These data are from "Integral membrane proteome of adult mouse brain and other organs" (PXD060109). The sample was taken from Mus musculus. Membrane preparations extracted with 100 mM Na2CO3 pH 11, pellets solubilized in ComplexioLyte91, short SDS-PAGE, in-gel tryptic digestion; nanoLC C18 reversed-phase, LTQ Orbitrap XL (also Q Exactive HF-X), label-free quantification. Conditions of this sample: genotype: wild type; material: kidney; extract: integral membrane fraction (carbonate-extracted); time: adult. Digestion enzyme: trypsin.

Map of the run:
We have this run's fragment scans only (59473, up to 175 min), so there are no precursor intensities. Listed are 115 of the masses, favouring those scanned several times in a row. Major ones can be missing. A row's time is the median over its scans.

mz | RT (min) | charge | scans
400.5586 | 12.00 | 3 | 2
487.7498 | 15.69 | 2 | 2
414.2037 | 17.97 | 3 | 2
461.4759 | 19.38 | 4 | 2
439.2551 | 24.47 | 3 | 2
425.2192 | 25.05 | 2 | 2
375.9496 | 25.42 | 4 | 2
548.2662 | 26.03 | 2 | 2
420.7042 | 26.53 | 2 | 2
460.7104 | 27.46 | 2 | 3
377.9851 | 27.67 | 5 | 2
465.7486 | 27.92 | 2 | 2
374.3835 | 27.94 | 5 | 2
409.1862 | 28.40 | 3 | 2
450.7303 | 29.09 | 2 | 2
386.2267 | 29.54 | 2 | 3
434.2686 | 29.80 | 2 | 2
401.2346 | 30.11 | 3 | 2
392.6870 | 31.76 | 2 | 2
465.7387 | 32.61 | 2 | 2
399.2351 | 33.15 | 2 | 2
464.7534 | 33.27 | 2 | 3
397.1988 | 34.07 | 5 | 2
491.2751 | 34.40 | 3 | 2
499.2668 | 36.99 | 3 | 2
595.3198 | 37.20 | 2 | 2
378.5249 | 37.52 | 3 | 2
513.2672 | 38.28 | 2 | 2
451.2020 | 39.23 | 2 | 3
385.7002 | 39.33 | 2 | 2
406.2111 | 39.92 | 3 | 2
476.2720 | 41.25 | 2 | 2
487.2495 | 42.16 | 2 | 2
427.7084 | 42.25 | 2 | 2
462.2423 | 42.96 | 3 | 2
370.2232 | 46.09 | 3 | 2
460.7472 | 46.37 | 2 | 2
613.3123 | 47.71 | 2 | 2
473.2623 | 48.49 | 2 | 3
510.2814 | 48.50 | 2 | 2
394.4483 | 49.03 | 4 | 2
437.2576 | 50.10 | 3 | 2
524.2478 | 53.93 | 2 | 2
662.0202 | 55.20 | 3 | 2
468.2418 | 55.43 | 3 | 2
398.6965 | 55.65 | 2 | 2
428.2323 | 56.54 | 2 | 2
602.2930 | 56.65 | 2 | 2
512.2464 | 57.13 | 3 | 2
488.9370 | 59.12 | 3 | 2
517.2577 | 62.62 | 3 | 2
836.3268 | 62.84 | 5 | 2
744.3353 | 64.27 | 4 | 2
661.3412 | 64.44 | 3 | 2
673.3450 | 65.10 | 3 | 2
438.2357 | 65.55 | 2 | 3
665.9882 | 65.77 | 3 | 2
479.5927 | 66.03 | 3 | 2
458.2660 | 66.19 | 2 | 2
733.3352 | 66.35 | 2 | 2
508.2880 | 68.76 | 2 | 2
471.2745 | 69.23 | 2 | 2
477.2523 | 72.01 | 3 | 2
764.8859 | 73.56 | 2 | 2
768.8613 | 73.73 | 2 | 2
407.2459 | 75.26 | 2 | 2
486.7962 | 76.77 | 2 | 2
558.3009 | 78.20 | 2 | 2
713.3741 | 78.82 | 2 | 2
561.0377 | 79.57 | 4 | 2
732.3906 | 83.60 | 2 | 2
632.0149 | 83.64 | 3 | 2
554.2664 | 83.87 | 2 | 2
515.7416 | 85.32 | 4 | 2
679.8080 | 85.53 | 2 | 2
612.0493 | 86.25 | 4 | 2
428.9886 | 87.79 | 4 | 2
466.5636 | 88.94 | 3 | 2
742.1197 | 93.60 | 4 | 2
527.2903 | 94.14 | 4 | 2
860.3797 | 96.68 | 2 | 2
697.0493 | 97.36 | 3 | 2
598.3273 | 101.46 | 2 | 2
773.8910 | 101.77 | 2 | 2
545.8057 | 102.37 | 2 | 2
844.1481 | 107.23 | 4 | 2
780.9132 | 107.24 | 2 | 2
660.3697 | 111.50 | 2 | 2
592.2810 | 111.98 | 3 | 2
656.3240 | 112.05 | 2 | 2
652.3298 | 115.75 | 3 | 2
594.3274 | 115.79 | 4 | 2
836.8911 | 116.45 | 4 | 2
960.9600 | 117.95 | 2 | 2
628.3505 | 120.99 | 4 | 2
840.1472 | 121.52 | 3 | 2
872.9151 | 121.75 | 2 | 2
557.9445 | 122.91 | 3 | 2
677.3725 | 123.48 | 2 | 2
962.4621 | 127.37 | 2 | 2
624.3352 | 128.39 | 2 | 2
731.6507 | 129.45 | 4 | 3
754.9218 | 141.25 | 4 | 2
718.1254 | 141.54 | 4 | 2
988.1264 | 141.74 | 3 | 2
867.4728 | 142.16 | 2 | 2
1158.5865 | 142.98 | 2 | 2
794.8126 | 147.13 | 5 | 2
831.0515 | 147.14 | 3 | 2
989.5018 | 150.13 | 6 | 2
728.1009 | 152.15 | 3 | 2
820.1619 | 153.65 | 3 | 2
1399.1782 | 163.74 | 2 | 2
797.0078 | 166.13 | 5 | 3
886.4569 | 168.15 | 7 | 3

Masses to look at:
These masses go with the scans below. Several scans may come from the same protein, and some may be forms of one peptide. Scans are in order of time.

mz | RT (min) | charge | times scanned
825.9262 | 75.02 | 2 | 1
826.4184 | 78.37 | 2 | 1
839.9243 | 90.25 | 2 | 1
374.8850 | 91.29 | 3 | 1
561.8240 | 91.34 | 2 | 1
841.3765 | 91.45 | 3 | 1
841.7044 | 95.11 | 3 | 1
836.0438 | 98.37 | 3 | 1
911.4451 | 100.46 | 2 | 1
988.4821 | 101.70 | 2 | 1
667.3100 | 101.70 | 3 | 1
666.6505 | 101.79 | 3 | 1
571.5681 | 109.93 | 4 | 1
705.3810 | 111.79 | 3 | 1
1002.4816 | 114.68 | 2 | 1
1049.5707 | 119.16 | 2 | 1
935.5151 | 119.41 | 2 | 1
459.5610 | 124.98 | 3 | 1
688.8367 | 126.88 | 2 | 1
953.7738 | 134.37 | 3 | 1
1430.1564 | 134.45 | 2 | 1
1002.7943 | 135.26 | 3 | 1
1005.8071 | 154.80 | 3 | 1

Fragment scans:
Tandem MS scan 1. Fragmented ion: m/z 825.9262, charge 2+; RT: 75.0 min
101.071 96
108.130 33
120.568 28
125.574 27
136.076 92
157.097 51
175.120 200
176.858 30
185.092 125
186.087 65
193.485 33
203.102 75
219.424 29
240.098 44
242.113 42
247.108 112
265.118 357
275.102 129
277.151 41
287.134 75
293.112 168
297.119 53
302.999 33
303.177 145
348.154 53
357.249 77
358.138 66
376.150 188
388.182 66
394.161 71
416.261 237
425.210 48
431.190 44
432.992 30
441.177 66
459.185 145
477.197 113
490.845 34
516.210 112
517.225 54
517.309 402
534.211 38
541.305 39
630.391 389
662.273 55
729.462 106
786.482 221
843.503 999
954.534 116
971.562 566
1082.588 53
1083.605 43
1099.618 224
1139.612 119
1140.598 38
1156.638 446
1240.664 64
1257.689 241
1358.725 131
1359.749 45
Marked peaks:
mz,ion
101.071,Imm-Q
136.076,Imm-Y
157.097,internal GV
175.120,y1
185.092,internal TT-H2O
186.087,internal GQ
203.102,internal TT
265.118,a2
275.102,b2-H2O
287.134,internal TGQ
293.112,b2
303.177,y2
376.150,b3-H2O
388.182,internal TTGQ
394.161,b3
416.261,y3
477.197,b4-H2O
517.309,y4
541.305,y10-H2O^2+
630.391,y5
662.273,b6-H2O
729.462,y6
786.482,y7
843.503,y8
954.534,y9-NH3
971.562,y9
1082.588,y10-NH3
1099.618,y10
1139.612,y11-NH3
1156.638,y11
1240.664,y12-NH3
1257.689,y12
1358.725,y13
Peptide: EYTTGQQGGVLTLQR
Confidence in the match: 99%
Other possibilities: none found

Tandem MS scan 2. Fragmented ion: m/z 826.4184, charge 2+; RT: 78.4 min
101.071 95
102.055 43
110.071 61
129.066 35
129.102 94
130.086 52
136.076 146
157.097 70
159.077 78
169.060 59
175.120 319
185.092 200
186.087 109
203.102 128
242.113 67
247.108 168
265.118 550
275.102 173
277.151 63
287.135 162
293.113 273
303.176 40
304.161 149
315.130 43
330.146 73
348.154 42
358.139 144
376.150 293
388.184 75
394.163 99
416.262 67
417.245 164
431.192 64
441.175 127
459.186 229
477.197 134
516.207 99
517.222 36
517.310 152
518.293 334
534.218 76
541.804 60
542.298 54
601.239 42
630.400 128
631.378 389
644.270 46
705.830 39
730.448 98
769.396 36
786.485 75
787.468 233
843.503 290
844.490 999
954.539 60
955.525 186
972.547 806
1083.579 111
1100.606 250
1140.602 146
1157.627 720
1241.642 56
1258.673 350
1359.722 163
Compared with scan 1, the neutral mass is about 0.98 Da heavier. Shared peaks include scan 1's b2, b3 and y1. Moved by the same mass: that scan's y2 to 304.161, y3 to 417.245, y4 to 518.293, y5 to 631.378, y6 to 730.448.
Marked peaks:
mz,ion
101.071,Imm-Q
102.055,a1
129.102,internal GV-CO
136.076,Imm-Y
157.097,internal GV
159.077,internal TG
175.120,y1
185.092,internal TT-H2O
186.087,internal GQ
203.102,internal TT
265.118,a2
275.102,b2-H2O
287.135,y2-NH3
293.113,b2
304.161,y2
376.150,b3-H2O
388.184,internal TTGQ
394.163,b3
417.245,y3
477.197,b4-H2O
518.293,y4
534.218,b5-H2O
541.804,y10-H2O^2+
542.298,y10-NH3^2+
631.378,y5
730.448,y6
787.468,y7
844.490,y8
954.539,y9-H2O
955.525,y9-NH3
972.547,y9
1083.579,y10-NH3
1100.606,y10
1140.602,y11-NH3
1157.627,y11
1241.642,y12-NH3
1258.673,y12
1359.722,y13
Peptide: EYTTGQQGGVLTLQ[+0.9840]R
Confidence in the match: 98%
Other possibilities: none found

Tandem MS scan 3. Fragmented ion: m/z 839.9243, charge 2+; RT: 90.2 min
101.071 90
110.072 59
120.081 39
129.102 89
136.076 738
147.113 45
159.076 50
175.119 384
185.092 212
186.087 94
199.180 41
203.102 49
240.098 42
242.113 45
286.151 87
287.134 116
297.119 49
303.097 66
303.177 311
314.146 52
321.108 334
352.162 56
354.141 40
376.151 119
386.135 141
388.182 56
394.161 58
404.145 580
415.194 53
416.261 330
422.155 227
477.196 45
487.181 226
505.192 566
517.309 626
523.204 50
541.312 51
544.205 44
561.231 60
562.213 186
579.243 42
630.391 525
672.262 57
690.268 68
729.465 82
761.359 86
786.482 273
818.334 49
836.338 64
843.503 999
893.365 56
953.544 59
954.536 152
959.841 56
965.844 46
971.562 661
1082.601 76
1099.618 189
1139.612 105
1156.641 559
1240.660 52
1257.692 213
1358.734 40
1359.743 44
Relative to scan 1, this peptide measures about 28.00 Da heavier. The peaks in common include that scan's y6, y7, y8, y9, y10, y11, y12 and y13. Moved by the same mass: scan 1's b2 to 321.108, b3 to 422.155.
Marked peaks:
mz,ion
101.071,Imm-Q
136.076,Imm-Y
159.076,internal TG
175.119,y1
185.092,internal TT-H2O
186.087,internal GQ
203.102,internal TT
286.151,y2-NH3
287.134,internal TGQ
303.097,b2-H2O
303.177,y2
314.146,internal GQQ
321.108,b2
388.182,internal TTGQ
394.161,a3
404.145,b3-H2O
415.194,internal TGQQ
416.261,y3
422.155,b3
505.192,b4-H2O
517.309,y4
523.204,b4
541.312,y10-H2O^2+
562.213,b5-H2O
630.391,y5
690.268,b6-H2O
729.465,y6
786.482,y7
818.334,b7-H2O
836.338,b7
843.503,y8
893.365,b8
953.544,y9-H2O
954.536,y9-NH3
971.562,y9
1082.601,y10-NH3
1099.618,y10
1139.612,y11-NH3
1156.641,y11
1240.660,y12-NH3
1257.692,y12
1358.734,y13
1359.743,y13 iso1
Peptide: [+27.9949]-EYTTGQQGGVLTLQR
Confidence in the match: 85%
Other possibilities: none found

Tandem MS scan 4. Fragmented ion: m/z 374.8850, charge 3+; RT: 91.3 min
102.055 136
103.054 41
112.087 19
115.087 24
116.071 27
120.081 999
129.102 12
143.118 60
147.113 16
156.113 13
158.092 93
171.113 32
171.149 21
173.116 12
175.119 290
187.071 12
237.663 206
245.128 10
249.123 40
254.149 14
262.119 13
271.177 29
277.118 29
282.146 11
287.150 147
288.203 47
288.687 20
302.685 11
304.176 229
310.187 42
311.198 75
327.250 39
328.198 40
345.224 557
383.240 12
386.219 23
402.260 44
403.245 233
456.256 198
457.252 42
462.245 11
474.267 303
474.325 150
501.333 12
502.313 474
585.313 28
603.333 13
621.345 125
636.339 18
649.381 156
Marked peaks:
mz,ion
102.055,Imm-E
112.087,Imm-R-NH3
120.081,Imm-F
143.118,internal GL-CO
158.092,y1-NH3
171.113,internal GL
173.116,y3^2+
175.119,y1
187.071,internal EG
249.123,internal FE-CO
271.177,y2-NH3
277.118,internal FE
287.150,b2-NH3
288.203,y2
304.176,b2
328.198,y3-NH3
345.224,y3
386.219,b3-NH3
403.245,b3
456.256,y4-H2O
474.267,y4
502.313,b4
649.381,b5
Peptide: FRVVFEGLR
Confidence in the match: 99%
Other possibilities: none found

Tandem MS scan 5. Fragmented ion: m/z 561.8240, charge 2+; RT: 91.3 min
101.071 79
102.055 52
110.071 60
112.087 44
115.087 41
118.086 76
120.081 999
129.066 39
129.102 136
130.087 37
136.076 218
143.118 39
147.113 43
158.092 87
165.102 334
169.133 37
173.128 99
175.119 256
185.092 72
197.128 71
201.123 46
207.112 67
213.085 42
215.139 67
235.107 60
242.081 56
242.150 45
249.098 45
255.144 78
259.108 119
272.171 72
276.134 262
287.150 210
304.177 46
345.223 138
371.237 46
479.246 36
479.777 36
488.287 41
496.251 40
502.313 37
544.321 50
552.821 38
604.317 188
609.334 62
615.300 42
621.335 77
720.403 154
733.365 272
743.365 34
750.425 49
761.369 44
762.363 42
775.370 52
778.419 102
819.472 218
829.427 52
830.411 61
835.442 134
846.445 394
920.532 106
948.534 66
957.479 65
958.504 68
Same neutral mass as scan 4, in a different charge state and at about the same time. Shared peaks include scan 4's b2, b4, y1 and y3.
Marked peaks:
mz,ion
102.055,Imm-E
112.087,Imm-R-NH3
120.081,Imm-F
158.092,y1-NH3
175.119,y1
287.150,b2-NH3
304.177,b2
345.223,y3
479.777,y8-NH3^2+
488.287,y8^2+
502.313,b4
552.821,prec-H2O^2+
604.317,y5-NH3
621.335,y5
720.403,y6
750.425,a6
778.419,b6
819.472,y7
835.442,b7
920.532,a8
948.534,b8
Peptide: FRVVFEGLR
Confidence in the match: 99%
Other possibilities: none found

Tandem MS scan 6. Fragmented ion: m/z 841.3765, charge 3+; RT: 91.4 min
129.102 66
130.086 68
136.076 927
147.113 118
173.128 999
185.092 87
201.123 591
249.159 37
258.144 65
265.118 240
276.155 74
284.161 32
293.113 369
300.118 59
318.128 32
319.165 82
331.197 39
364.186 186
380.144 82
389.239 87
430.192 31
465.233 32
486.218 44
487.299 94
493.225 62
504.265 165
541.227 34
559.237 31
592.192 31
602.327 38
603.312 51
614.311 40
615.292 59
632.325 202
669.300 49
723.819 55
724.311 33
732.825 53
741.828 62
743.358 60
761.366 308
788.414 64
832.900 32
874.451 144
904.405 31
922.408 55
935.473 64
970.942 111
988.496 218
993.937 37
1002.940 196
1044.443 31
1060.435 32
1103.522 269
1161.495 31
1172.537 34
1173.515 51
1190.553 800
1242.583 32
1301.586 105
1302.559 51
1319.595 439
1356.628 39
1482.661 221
Marked peaks:
mz,ion
129.102,y1-H2O
130.086,y1-NH3
136.076,Imm-Y
147.113,y1
173.128,a2
201.123,b2
284.161,b3-H2O
300.118,internal TTD-H2O
318.128,internal TTD
331.197,y3
487.299,y4
602.327,y5
615.292,b6
788.414,y6
935.473,y7
970.942,y17-CH4SO^2+
993.937,y17-H2O^2+
1002.940,y17^2+
1161.495,y20^2+
1242.583,y10
1356.628,y11
Peptide: SITTDPTM[+15.9949]TSDNGSYFWDRPSK
Confidence in the match: 99%
Other possibilities: none found

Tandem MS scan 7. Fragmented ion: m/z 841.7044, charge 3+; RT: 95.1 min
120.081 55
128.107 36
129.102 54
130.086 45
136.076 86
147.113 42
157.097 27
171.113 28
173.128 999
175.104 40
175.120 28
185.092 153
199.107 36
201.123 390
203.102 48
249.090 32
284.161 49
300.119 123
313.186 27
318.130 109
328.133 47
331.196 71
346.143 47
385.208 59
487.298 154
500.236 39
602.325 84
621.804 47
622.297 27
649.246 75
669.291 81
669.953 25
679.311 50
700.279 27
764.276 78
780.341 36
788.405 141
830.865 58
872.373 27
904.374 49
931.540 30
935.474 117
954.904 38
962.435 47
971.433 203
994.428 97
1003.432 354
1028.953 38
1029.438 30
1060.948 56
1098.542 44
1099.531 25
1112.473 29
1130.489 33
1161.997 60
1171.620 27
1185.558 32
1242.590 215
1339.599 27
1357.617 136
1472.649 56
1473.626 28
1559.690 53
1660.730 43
Relative to scan 6, the neutral mass is about 0.98 Da heavier. The peaks in common include scan 6's b2, y1, y3, y4, y5, y6, y7 and y10. Shifted by that mass, divided by the ion's charge: that scan's y11 to 1357.617, y17^2+ to 1003.432, y20^2+ to 1161.997.
Marked peaks:
mz,ion
120.081,Imm-F
129.102,y1-H2O
130.086,y1-NH3
136.076,Imm-Y
147.113,y1
157.097,y3-H2O^2+
171.113,internal PT-CO
173.128,a2
185.092,internal PS
199.107,internal PT
201.123,b2
203.102,internal TT
249.090,internal TM[+15.9949]
284.161,b3-H2O
300.119,internal TTD-H2O
313.186,y3-H2O
318.130,internal TTD
328.133,internal PTM[+15.9949]-H2O
331.196,y3
346.143,internal PTM[+15.9949]
385.208,b4-H2O
487.298,y4
500.236,b5-H2O
602.325,y5
621.804,y10^2+
649.246,internal PTM[+15.9949]TSD
679.311,y11^2+
780.341,y13^2+
788.405,y6
830.865,y14^2+
904.374,y15^2+
935.474,y7
954.904,y16^2+
971.433,y17-CH4SO^2+
994.428,y17-H2O^2+
1003.432,y17^2+
1028.953,y18-CH4SO^2+
1060.948,y18^2+
1098.542,y8
1161.997,y20^2+
1185.558,y9
1242.590,y10
1339.599,y11-H2O
1357.617,y11
1472.649,y12
1559.690,y13
1660.730,y14
Peptide: SITTDPTM[+15.9949]TSDN[+0.9840]GSYFWDRPSK
Confidence in the match: 98%
Other possibilities: none found

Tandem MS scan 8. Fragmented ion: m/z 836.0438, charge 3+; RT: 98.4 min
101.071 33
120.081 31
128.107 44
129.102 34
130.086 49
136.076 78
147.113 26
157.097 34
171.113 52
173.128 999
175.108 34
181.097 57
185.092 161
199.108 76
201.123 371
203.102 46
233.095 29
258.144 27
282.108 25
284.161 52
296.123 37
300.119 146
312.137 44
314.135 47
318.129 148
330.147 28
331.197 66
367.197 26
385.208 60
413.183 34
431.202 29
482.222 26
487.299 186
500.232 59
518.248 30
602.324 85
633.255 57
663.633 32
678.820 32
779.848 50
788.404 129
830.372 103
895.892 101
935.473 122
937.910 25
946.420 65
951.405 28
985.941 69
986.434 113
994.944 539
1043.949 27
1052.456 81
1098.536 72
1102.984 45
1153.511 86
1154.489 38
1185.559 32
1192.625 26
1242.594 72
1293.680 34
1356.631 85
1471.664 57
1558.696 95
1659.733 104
Against scan 6, the neutral mass is about 16.00 Da lighter. Shared peaks include scan 6's y1, y3, y4, y5, y6, y7, y10 and y11. Moved by the same mass, divided by the ion's charge: that scan's y17^2+ to 994.944, y20^2+ to 1153.511.
Marked peaks:
mz,ion
120.081,Imm-F
129.102,y1-H2O
130.086,y1-NH3
136.076,Imm-Y
147.113,y1
157.097,y3-H2O^2+
171.113,internal PT-CO
173.128,a2
175.108,internal TT-CO
181.097,internal PT-H2O
185.092,internal PS
199.108,internal PT
201.123,b2
203.102,internal TT
233.095,internal TM
284.161,b3-H2O
296.123,internal TDP-H2O
300.119,internal TTD-H2O
312.137,internal PTM-H2O
314.135,internal TDP
318.129,internal TTD
330.147,internal PTM
331.197,y3
385.208,b4-H2O
487.299,y4
500.232,b5-H2O
518.248,b5
602.324,y5
633.255,internal PTMTSD
678.820,y11^2+
779.848,y13^2+
788.404,y6
830.372,y14^2+
895.892,y15^2+
935.473,y7
937.910,y16-NH3^2+
946.420,y16^2+
985.941,y17-H2O^2+
986.434,y17-NH3^2+
994.944,y17^2+
1043.949,y18-NH3^2+
1052.456,y18^2+
1098.536,y8
1102.984,y19^2+
1153.511,y20^2+
1185.559,y9
1242.594,y10
1356.631,y11
1471.664,y12
1558.696,y13
1659.733,y14
Peptide: SITTDPTMTSDNGSYFWDRPSK
Confidence in the match: 99%
Other possibilities: none found

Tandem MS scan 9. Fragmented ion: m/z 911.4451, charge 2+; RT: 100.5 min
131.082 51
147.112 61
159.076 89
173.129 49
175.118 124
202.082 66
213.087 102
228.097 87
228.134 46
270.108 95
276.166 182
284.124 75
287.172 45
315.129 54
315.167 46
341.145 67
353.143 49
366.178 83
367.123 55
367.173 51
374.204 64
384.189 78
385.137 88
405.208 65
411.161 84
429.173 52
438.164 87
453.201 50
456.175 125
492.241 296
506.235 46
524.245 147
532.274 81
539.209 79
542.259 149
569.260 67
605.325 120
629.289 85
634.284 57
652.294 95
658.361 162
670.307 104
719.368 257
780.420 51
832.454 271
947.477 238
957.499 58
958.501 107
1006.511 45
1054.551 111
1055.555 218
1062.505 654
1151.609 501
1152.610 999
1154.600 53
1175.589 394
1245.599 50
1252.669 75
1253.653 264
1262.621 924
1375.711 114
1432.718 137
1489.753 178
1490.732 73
Marked peaks:
mz,ion
131.082,a2
159.076,b2
175.118,y1
202.082,internal SGG
228.097,b3-H2O
228.134,internal IN
276.166,y2
315.129,b4-H2O
315.167,internal NLS
405.208,y3
429.173,b6-H2O
492.241,y4
542.259,b7-H2O
605.325,y5
629.289,b8-H2O
719.368,y6
832.454,y7
947.477,y8
1062.505,y9
1175.589,y10
1245.599,y11-NH3
1262.621,y11
1375.711,y12
1432.718,y13
1489.753,y14
Peptide: GTSSGGLSIDDINLSETR
Confidence in the match: 99%
Other possibilities: none found

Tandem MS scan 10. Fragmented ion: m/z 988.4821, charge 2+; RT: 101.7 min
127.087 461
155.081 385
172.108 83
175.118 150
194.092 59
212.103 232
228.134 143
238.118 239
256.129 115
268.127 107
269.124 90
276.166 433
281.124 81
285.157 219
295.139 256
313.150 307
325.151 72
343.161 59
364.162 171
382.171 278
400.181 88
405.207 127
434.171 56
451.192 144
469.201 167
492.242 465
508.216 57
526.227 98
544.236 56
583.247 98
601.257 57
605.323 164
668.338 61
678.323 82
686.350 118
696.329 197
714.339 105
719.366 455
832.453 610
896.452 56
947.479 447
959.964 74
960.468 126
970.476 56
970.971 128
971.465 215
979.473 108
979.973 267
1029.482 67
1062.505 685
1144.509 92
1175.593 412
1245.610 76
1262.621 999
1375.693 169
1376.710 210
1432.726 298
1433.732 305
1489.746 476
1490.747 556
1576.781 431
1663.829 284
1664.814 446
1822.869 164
Against scan 9, this peptide measures about 154.07 Da heavier. Recurring here: scan 9's y7, y8, y9, y10, y11, y12, y13 and y14. Shifted by that mass: scan 9's b2 to 313.150 (b4 here).
Marked peaks:
mz,ion
127.087,a2
155.081,b2
175.118,y1
194.092,b3-H2O
212.103,b3
228.134,internal IN
238.118,internal PGT-H2O
256.129,internal PGT
276.166,y2
285.157,a4
295.139,b4-H2O
313.150,b4
343.161,internal DIN
382.171,b5-H2O
400.181,b5
405.207,y3
469.201,b6-H2O
492.242,y4
526.227,b7-H2O
544.236,b7
583.247,b8-H2O
601.257,b8
605.323,y5
686.350,a9
696.329,b9-H2O
714.339,b9
719.366,y6
832.453,y7
896.452,b11-H2O
947.479,y8
959.964,y19^2+
960.468,y19^2+ iso1
979.473,prec-H2O^2+
979.973,prec-NH3^2+
1029.482,b12
1062.505,y9
1144.509,b13
1175.593,y10
1262.621,y11
1375.693,y12
1432.726,y13
1433.732,y13 iso1
1489.746,y14
1490.747,y14 iso1
1576.781,y15
Peptide: GPGTSSGGLSIDDINLSETR
Confidence in the match: 99%
Other possibilities: none found

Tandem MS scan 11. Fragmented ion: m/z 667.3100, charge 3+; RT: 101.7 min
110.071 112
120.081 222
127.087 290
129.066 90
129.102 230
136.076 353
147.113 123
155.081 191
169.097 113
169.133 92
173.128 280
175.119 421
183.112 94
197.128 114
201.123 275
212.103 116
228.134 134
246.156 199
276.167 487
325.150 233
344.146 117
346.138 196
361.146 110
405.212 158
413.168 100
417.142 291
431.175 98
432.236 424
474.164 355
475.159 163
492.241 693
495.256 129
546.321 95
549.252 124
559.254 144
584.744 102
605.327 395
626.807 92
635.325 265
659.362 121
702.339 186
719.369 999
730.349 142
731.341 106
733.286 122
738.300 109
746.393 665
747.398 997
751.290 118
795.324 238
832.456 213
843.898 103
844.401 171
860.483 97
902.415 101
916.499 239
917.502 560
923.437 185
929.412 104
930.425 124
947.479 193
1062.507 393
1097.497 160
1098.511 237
Marked peaks: none made
Peptide: unassigned

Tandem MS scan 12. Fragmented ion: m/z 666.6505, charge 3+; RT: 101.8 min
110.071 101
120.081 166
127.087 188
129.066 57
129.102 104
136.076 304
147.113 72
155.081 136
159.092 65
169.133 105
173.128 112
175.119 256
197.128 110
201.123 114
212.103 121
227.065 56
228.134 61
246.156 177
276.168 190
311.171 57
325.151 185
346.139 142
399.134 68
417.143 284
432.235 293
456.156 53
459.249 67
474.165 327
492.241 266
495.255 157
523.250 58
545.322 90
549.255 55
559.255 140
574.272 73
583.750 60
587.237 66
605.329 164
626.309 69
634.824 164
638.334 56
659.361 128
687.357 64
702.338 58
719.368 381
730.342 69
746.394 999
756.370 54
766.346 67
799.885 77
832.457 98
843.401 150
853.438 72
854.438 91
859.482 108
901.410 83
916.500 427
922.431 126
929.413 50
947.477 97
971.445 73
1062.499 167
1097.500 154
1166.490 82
Against scan 10, the neutral mass is about 21.98 Da heavier. Recurring here: that scan's b3, y1, y2, y4, y5, y6, y7 and y8. Shifted by that mass: that scan's b13 to 1166.490.
Marked peaks:
mz,ion
127.087,a2
155.081,b2
175.119,y1
212.103,b3
228.134,internal GGL
276.168,y2
492.241,y4
605.329,y5
702.338,y6-NH3
719.368,y6
756.370,y14^2+
799.885,y15^2+
832.457,y7
843.401,y16^2+
922.431,y18^2+
947.477,y8
1166.490,b13
Peptide: GPGTSSGGLSIDDINLSETR with a sodium ion in place of a proton (+21.982 Da); the site is not settled
Confidence in the match: 90%
Other possibilities: none found

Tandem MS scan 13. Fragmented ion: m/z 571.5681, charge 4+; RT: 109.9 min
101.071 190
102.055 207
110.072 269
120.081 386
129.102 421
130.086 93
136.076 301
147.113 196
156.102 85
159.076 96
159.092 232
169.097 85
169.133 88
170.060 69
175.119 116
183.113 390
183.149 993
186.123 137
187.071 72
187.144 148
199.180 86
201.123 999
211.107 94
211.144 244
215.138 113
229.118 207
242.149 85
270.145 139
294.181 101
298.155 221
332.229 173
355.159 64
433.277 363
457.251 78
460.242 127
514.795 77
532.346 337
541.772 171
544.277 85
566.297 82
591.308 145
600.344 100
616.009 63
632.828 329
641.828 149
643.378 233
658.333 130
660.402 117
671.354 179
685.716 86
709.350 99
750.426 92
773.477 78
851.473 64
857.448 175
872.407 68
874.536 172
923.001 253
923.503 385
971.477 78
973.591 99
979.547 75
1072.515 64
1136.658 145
Marked peaks:
mz,ion
101.071,Imm-Q
102.055,a1
110.072,Imm-H
129.102,y1-H2O
130.086,y1-NH3
136.076,Imm-Y
147.113,y1
159.092,Imm-W
183.149,internal PI-CO
187.144,internal TL-CO
201.123,a2
211.107,b2-H2O
211.144,internal PI
215.138,internal TL
229.118,b2
242.149,internal QL
332.229,y2
433.277,y3
532.346,y4
643.378,y5-NH3
660.402,y5
685.716,y17^3+
773.477,y6
874.536,y7
923.001,y15^2+
923.503,y15^2+ iso1
973.591,y8
979.547,y16^2+
1136.658,y9
Peptide: EVPIGSWQLHYVTLQVTK[+57.0215]K
Confidence in the match: 90%
Other possibilities: none found

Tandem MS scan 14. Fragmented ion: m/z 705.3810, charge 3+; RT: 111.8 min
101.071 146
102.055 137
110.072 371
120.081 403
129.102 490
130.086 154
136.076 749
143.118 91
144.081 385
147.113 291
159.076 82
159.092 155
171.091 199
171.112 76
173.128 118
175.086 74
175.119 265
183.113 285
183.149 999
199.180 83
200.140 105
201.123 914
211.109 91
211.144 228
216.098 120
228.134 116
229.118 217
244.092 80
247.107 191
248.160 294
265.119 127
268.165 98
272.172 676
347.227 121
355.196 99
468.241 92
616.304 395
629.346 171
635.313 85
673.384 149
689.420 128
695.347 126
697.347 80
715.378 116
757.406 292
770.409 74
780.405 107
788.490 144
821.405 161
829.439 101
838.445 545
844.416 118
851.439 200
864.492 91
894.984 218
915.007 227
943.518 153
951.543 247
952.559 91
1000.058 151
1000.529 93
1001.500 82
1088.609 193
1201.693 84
Relative to scan 13, this peptide measures about 169.12 Da lighter. Recurring here: that scan's b2 and y1. Moved by the same mass, divided by the ion's charge: that scan's y15^2+ to 838.445 (y14^2+ here), y16^2+ to 894.984 (y15^2+ here), y17^3+ to 629.346 (y16^3+ here).
Marked peaks:
mz,ion
101.071,Imm-Q
102.055,a1
110.072,Imm-H
129.102,y1-H2O
130.086,y1-NH3
136.076,Imm-Y
143.118,internal IG-CO
147.113,y1
159.092,Imm-W
171.112,internal IG
183.149,internal PI-CO
200.140,internal QV-CO
201.123,a2
211.109,b2-H2O
211.144,internal PI
228.134,internal QV
229.118,b2
248.160,y2
268.165,internal PIG
347.227,y3
355.196,internal PIGS
629.346,y16^3+
689.420,y6
757.406,y12-H2O^2+
788.490,y7
829.439,y14-H2O^2+
838.445,y14^2+
894.984,y15^2+
943.518,y16^2+
951.543,y8
1088.609,y9
1201.693,y10
Peptide: EVPIGSW[+15.9949]QLHYVTLQVTK
Confidence in the match: 70%
Other possibilities: none found

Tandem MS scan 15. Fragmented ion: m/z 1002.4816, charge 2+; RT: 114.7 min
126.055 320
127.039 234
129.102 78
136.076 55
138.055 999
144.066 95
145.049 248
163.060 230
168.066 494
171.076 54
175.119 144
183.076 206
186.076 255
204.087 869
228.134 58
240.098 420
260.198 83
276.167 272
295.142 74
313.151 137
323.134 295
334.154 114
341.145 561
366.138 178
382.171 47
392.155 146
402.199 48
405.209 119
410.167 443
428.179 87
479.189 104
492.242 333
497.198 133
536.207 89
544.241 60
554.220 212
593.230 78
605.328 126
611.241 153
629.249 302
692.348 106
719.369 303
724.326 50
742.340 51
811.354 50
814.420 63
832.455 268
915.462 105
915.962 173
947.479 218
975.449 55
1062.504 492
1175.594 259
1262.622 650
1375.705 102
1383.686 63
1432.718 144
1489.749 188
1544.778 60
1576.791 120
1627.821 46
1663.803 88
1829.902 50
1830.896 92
Against scan 10, this peptide measures about 28.00 Da heavier. Shared peaks include that scan's y8, y9, y10, y11, y12, y13, y14 and y15. Shifted by that mass: that scan's b2 to 183.076, b3 to 240.098, b4 to 341.145, b5 to 428.179, b8 to 629.249.
Marked peaks:
mz,ion
175.119,y1
183.076,b2
228.134,internal IN
240.098,b3
276.167,y2
313.151,a4
323.134,b4-H2O
341.145,b4
405.209,y3
410.167,b5-H2O
428.179,b5
492.242,y4
497.198,b6-H2O
554.220,b7-H2O
605.328,y5
611.241,b8-H2O
629.249,b8
719.369,y6
724.326,b9-H2O
742.340,b9
811.354,b10-H2O
832.455,y7
947.479,y8
1062.504,y9
1175.594,y10
1262.622,y11
1375.705,y12
1432.718,y13
1489.749,y14
1576.791,y15
1663.803,y16
Peptide: [+27.9949]-GPGTSSGGLSIDDINLSETR
Confidence in the match: 85%
Other possibilities: none found

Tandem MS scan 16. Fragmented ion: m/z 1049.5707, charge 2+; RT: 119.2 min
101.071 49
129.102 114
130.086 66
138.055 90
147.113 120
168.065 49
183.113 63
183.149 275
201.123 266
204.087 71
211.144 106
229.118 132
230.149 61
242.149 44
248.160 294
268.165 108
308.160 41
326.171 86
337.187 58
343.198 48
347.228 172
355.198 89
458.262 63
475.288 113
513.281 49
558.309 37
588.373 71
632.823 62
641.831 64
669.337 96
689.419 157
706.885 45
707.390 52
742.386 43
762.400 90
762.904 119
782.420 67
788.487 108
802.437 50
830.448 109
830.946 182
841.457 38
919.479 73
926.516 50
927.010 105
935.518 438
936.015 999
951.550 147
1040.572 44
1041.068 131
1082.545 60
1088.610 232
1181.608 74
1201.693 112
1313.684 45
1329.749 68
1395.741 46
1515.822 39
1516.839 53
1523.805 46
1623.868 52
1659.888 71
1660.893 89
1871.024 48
Against scan 13, the neutral mass is about 185.12 Da lighter. Recurring here: that scan's b2 and y1. Moved by the same mass: that scan's y3 to 248.160 (y2 here), y4 to 347.228 (y3 here), y5 to 475.288 (y4 here), y6 to 588.373 (y5 here), y7 to 689.419 (y6 here).
Marked peaks:
mz,ion
101.071,Imm-Q
129.102,y1-H2O
130.086,y1-NH3
147.113,y1
183.149,internal PI-CO
201.123,a2
211.144,internal PI
229.118,b2
230.149,y2-H2O
242.149,internal QL
248.160,y2
268.165,internal PIG
308.160,b3-H2O
326.171,b3
343.198,internal TLQ
347.228,y3
355.198,internal PIGS
458.262,y4-NH3
475.288,y4
513.281,internal LHYV
588.373,y5
669.337,internal PIGSWQ
689.419,y6
788.487,y7
830.448,y14^2+
830.946,y14^2+ iso1
926.516,y16-H2O^2+
927.010,y16-NH3^2+
935.518,y16^2+
951.550,y8
1040.572,prec-H2O^2+
1088.610,y9
1201.693,y10
1329.749,y11
1515.822,y12
1659.888,y14
1660.893,y14 iso1
Peptide: EVPIGSWQLHYVTLQVTK
Confidence in the match: 99%
Other possibilities: none found

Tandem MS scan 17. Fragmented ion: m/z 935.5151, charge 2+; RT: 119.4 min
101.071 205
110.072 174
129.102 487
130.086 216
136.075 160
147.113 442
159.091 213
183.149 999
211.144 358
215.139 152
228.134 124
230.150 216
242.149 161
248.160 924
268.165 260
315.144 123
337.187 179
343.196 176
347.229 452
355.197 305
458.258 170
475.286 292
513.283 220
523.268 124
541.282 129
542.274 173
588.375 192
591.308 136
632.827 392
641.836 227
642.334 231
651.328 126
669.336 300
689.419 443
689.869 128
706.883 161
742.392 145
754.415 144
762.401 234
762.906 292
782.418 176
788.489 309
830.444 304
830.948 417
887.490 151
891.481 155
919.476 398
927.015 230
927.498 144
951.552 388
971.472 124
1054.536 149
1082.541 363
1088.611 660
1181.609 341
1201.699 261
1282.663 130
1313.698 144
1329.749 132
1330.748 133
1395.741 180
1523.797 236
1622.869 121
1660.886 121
Relative to scan 16, the neutral mass is about 228.11 Da lighter. The peaks in common include scan 16's y5, y6, y7, y8, y9, y10, y11 and y14^2+.
Marked peaks:
mz,ion
101.071,Imm-Q
110.072,Imm-H
129.102,y1-H2O
130.086,y1-NH3
136.075,Imm-Y
147.113,y1
159.091,Imm-W
183.149,a2
211.144,b2
215.139,internal TL
228.134,internal QV
230.150,y2-H2O
242.149,internal QL
248.160,y2
268.165,b3
315.144,internal WQ
337.187,b4-H2O
343.196,internal TLQ
347.229,y3
355.197,b4
458.258,y4-NH3
475.286,y4
513.283,a5
523.268,b5-H2O
541.282,b5
542.274,internal QLHY
588.375,y5
591.308,b10^2+
632.827,b11-H2O^2+
641.836,b11^2+
642.334,b11^2+ iso1
651.328,b6-H2O
669.336,b6
689.419,y6
762.401,b13^2+
762.906,b13^2+ iso1
782.418,b7
788.489,y7
830.444,y14^2+
830.948,y14^2+ iso1
891.481,a8
919.476,b8
951.552,y8
1082.541,b9
1088.611,y9
1181.609,b10
1201.699,y10
1282.663,b11
1329.749,y11
1330.748,y11 iso1
1395.741,b12
1523.797,b13
1622.869,b14
Peptide: PIGSWQLHYVTLQVTK
Confidence in the match: 99%
Other possibilities: none found

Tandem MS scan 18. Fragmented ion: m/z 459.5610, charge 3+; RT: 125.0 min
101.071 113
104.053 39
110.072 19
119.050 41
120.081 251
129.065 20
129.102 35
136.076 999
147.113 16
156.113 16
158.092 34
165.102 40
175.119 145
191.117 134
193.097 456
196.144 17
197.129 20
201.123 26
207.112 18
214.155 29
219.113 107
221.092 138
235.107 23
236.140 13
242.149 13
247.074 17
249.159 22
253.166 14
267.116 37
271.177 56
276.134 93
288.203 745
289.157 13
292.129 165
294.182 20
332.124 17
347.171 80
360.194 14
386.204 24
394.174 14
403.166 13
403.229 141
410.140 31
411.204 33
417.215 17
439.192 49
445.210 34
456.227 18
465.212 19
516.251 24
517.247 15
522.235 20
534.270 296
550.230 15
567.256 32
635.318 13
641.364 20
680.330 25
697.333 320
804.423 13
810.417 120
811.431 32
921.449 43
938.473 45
Marked peaks:
mz,ion
101.071,Imm-Q
104.053,Imm-M
120.081,Imm-F
136.076,Imm-Y
158.092,y1-NH3
175.119,y1
191.117,internal AF-CO
193.097,a2
207.112,internal YA-CO
214.155,internal QI-CO
219.113,internal AF
221.092,b2
235.107,internal YA
242.149,internal QI
247.074,internal MD
271.177,y2-NH3
276.134,internal FQ
288.203,y2
292.129,b3
347.171,internal AFQ
386.204,y3-NH3
403.229,y3
410.140,internal YMD
411.204,a4
439.192,b4
517.247,y4-NH3
534.270,y4
550.230,b5-NH3
567.256,b5
697.333,y5
810.417,y6
921.449,y7-NH3
938.473,y7
Peptide: GYAFQIYMDLR
Confidence in the match: 99%
Other possibilities: none found

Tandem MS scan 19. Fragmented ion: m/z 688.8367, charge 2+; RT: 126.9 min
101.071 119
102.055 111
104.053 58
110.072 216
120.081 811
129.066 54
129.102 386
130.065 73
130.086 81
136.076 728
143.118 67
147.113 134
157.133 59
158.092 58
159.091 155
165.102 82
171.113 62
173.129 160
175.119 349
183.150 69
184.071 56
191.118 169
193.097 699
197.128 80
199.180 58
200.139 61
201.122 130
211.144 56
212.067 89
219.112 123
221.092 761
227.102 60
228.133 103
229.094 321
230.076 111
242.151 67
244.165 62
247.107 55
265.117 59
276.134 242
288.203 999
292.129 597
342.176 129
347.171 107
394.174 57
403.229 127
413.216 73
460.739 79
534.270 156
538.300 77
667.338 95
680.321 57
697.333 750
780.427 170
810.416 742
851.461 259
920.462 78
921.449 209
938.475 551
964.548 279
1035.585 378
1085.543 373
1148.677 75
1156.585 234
The same neutral mass as scan 18, in a different charge state, but 2 min later. Shared peaks include scan 18's b3, y1, y2, y3, y4, y5, y6 and y7.
Marked peaks:
mz,ion
101.071,Imm-Q
104.053,Imm-M
120.081,Imm-F
136.076,Imm-Y
158.092,y1-NH3
175.119,y1
191.118,internal AF-CO
193.097,a2
219.112,internal AF
221.092,b2
242.151,internal QI
276.134,internal FQ
288.203,y2
292.129,b3
347.171,internal AFQ
403.229,y3
460.739,y7-H2O^2+
534.270,y4
680.321,prec-NH3^2+
697.333,y5
810.416,y6
920.462,y7-H2O
921.449,y7-NH3
938.475,y7
1085.543,y8
1156.585,y9
Peptide: GYAFQIYMDLR
Confidence in the match: 99%
Other possibilities: none found

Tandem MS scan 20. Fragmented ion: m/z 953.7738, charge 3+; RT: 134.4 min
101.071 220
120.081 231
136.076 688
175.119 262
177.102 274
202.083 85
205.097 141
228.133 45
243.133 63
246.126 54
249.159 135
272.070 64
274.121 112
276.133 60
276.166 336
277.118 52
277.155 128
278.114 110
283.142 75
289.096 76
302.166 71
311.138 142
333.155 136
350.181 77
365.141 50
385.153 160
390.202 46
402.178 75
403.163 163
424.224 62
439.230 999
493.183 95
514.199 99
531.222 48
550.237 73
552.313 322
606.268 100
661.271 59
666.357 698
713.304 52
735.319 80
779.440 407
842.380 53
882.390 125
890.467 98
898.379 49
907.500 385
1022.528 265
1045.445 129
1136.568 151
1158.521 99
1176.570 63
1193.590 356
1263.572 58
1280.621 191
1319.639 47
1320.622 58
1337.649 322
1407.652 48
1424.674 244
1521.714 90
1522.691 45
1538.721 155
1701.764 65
Marked peaks:
mz,ion
101.071,Imm-Q
120.081,Imm-F
136.076,Imm-Y
175.119,y1
177.102,a2
202.083,internal NS
205.097,b2
228.133,internal LN
243.133,internal LE
246.126,internal C[+57.0215]L-CO
249.159,internal YL-CO
274.121,internal C[+57.0215]L
276.133,internal FQ
276.166,y2
277.118,internal EF
277.155,internal YL
278.114,internal YN
283.142,internal FY-CO
289.096,internal QC[+57.0215]
311.138,internal FY
333.155,b3
385.153,internal C[+57.0215]LE-H2O
390.202,internal LEF
402.178,internal QC[+57.0215]L
403.163,internal C[+57.0215]LE
424.224,internal FYL
439.230,y3
493.183,b4
531.222,internal QC[+57.0215]LE
552.313,y4
606.268,b5
666.357,y5
735.319,b6
779.440,y6
882.390,b7
890.467,y7-NH3
907.500,y7
1022.528,y8
1045.445,b8
1136.568,y9
1158.521,b9
1176.570,y10-NH3
1193.590,y10
1280.621,y11
1319.639,y12-H2O
1320.622,y12-NH3
1337.649,y12
1407.652,y13-NH3
1424.674,y13
1538.721,y14
Peptide: GFQC[+57.0215]LEFYLYNSGSGNDQLNIYTR
Confidence in the match: 99%
Other possibilities: none found

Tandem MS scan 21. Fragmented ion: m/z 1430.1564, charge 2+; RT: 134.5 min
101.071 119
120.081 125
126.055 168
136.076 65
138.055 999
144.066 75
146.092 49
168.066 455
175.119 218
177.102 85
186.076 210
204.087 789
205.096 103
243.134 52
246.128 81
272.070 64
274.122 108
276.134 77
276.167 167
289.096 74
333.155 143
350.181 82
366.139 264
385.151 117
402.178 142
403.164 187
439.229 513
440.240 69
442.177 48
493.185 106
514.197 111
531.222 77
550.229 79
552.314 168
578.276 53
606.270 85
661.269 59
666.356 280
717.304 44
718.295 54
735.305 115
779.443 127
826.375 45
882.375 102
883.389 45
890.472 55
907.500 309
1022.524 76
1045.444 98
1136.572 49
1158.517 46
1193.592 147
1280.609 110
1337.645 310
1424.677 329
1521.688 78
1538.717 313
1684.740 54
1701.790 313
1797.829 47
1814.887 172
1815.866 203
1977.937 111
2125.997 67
The same neutral mass as scan 20, in a different charge state and at about the same time. The peaks in common include that scan's y7, y8, y9, y10, y11, y12, y13 and y14.
Marked peaks:
mz,ion
101.071,Imm-Q
120.081,Imm-F
136.076,Imm-Y
175.119,y1
177.102,a2
205.096,b2
243.134,internal LE
246.128,internal C[+57.0215]L-CO
274.122,internal C[+57.0215]L
276.134,internal FQ
276.167,y2
289.096,internal QC[+57.0215]
333.155,b3
385.151,internal C[+57.0215]LE-H2O
402.178,internal QC[+57.0215]L
403.164,internal C[+57.0215]LE
439.229,y3
493.185,b4
531.222,internal QC[+57.0215]LE
550.229,internal C[+57.0215]LEF
552.314,y4
578.276,a5
606.270,b5
666.356,y5
717.304,b6-H2O
735.305,b6
779.443,y6
882.375,b7
890.472,y7-NH3
907.500,y7
1022.524,y8
1045.444,b8
1136.572,y9
1158.517,b9
1193.592,y10
1280.609,y11
1337.645,y12
1424.677,y13
1521.688,y14-NH3
1538.717,y14
1684.740,y15-NH3
1701.790,y15
1797.829,y16-NH3
1977.937,y17
Peptide: GFQC[+57.0215]LEFYLYNSGSGNDQLNIYTR
Confidence in the match: 99%
Other possibilities: none found

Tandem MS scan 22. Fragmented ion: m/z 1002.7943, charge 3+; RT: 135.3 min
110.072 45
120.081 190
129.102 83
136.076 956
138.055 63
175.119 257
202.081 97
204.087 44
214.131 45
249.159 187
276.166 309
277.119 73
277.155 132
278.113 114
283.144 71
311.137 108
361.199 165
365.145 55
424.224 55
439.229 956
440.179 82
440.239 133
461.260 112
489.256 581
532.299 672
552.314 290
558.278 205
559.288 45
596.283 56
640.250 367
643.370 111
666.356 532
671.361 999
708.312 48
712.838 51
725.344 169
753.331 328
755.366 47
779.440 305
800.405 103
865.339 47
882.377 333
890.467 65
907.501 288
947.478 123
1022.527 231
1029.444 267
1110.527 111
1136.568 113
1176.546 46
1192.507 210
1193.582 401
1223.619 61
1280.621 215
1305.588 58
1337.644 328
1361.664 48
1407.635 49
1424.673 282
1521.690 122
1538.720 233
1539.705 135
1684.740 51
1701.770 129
Relative to scan 20, this peptide measures about 147.06 Da heavier. The peaks in common include scan 20's y7, y8, y9, y10, y11, y12, y13 and y14. Shifted by that mass: that scan's b4 to 640.250 (b5 here), b5 to 753.331 (b6 here), b6 to 882.377 (b7 here), b7 to 1029.444 (b8 here), b8 to 1192.507 (b9 here).
Marked peaks:
mz,ion
120.081,Imm-F
136.076,Imm-Y
175.119,y1
202.081,internal NS
214.131,b2
249.159,internal YL-CO
276.166,y2
277.119,internal EF
277.155,internal YL
278.113,internal YN
283.144,internal FY-CO
311.137,internal FY
361.199,b3
365.145,internal YNS
424.224,internal FYL
439.229,y3
440.179,internal EFY
461.260,a4
489.256,b4
552.314,y4
640.250,b5
666.356,y5
712.838,y13^2+
725.344,a6
753.331,b6
779.440,y6
882.377,b7
890.467,y7-NH3
907.501,y7
1022.527,y8
1029.444,b8
1136.568,y9
1192.507,b9
1193.582,y10
1280.621,y11
1305.588,b10
1337.644,y12
1424.673,y13
1521.690,y14-NH3
1538.720,y14
1684.740,y15-NH3
1701.770,y15
Peptide: RGFQC[+47.9847]LEFYLYNSGSGNDQLNIYTR
Confidence in the match: 90%
Other possibilities: none found

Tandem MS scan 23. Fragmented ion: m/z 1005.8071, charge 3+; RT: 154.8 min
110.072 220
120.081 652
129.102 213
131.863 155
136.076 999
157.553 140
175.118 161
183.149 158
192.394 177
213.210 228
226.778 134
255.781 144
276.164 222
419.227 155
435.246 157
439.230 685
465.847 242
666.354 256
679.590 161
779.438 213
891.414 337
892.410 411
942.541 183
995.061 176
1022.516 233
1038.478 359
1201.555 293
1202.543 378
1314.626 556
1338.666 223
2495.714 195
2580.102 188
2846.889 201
Against scan 22, this peptide measures about 9.04 Da heavier. The peaks in common include scan 22's y1, y2, y3, y5, y6 and y8. Shifted by that mass: scan 22's b7 to 891.414, b8 to 1038.478, b9 to 1201.555, b10 to 1314.626.
Marked peaks:
mz,ion
120.081,Imm-F
136.076,Imm-Y
175.118,y1
276.164,y2
439.230,y3
666.354,y5
779.438,y6
891.414,b7
1022.516,y8
1038.478,b8
1201.555,b9
1314.626,b10
Peptide: RGFQC[+57.0215]LEFYLYNSGSGNDQLNIYTR
Confidence in the match: 90%
Other possibilities: none found

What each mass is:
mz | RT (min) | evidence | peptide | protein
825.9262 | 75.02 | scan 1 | EYTTGQQGGVLTLQR | Mep1b
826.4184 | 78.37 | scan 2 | EYTTGQQGGVLTLQ[+0.9840]R | Mep1b
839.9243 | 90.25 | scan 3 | [+27.9949]-EYTTGQQGGVLTLQR | Mep1b
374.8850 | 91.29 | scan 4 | FRVVFEGLR | Mep1b
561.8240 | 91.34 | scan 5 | FRVVFEGLR | Mep1b
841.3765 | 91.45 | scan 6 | SITTDPTM[+15.9949]TSDNGSYFWDRPSK | Mep1b
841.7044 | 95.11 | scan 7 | SITTDPTM[+15.9949]TSDN[+0.9840]GSYFWDRPSK | Mep1b
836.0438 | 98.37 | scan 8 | SITTDPTMTSDNGSYFWDRPSK | Mep1b
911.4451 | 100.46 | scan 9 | GTSSGGLSIDDINLSETR | Mep1b
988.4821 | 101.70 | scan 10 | GPGTSSGGLSIDDINLSETR | Mep1b
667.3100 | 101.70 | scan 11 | unassigned | -
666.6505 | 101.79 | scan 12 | GPGTSSGGLSIDDINLSETR, carrying a sodium ion in place of a proton (+21.982 Da) at an undetermined site | Mep1b
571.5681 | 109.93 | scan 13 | EVPIGSWQLHYVTLQVTK[+57.0215]K | Mep1b
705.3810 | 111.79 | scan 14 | EVPIGSW[+15.9949]QLHYVTLQVTK (uncertain) | Mep1b, if the peptide is right
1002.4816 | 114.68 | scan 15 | [+27.9949]-GPGTSSGGLSIDDINLSETR | Mep1b
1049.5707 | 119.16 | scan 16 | EVPIGSWQLHYVTLQVTK | Mep1b
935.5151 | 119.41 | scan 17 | PIGSWQLHYVTLQVTK | Mep1b
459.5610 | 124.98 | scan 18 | GYAFQIYMDLR | Mep1b
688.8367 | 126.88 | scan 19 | GYAFQIYMDLR | Mep1b
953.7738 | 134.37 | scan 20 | GFQC[+57.0215]LEFYLYNSGSGNDQLNIYTR | Mep1b
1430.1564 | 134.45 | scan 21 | GFQC[+57.0215]LEFYLYNSGSGNDQLNIYTR | Mep1b
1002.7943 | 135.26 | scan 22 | RGFQC[+47.9847]LEFYLYNSGSGNDQLNIYTR | Mep1b
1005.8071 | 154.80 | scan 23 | RGFQC[+57.0215]LEFYLYNSGSGNDQLNIYTR | Mep1b

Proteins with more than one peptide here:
- Scans 1, 2, 3, 4, 5, 6, 7, 8, 9, 10, 12, 13, 15, 16, 17, 18, 19, 20, 21, 22 and 23: 11 peptides of Meprin A subunit beta (Mep1b, Q61847). These scans cover residues 337-376, 380-427, 459-469 and 518-539 of its 704 residues. Scan 14 may belong here too.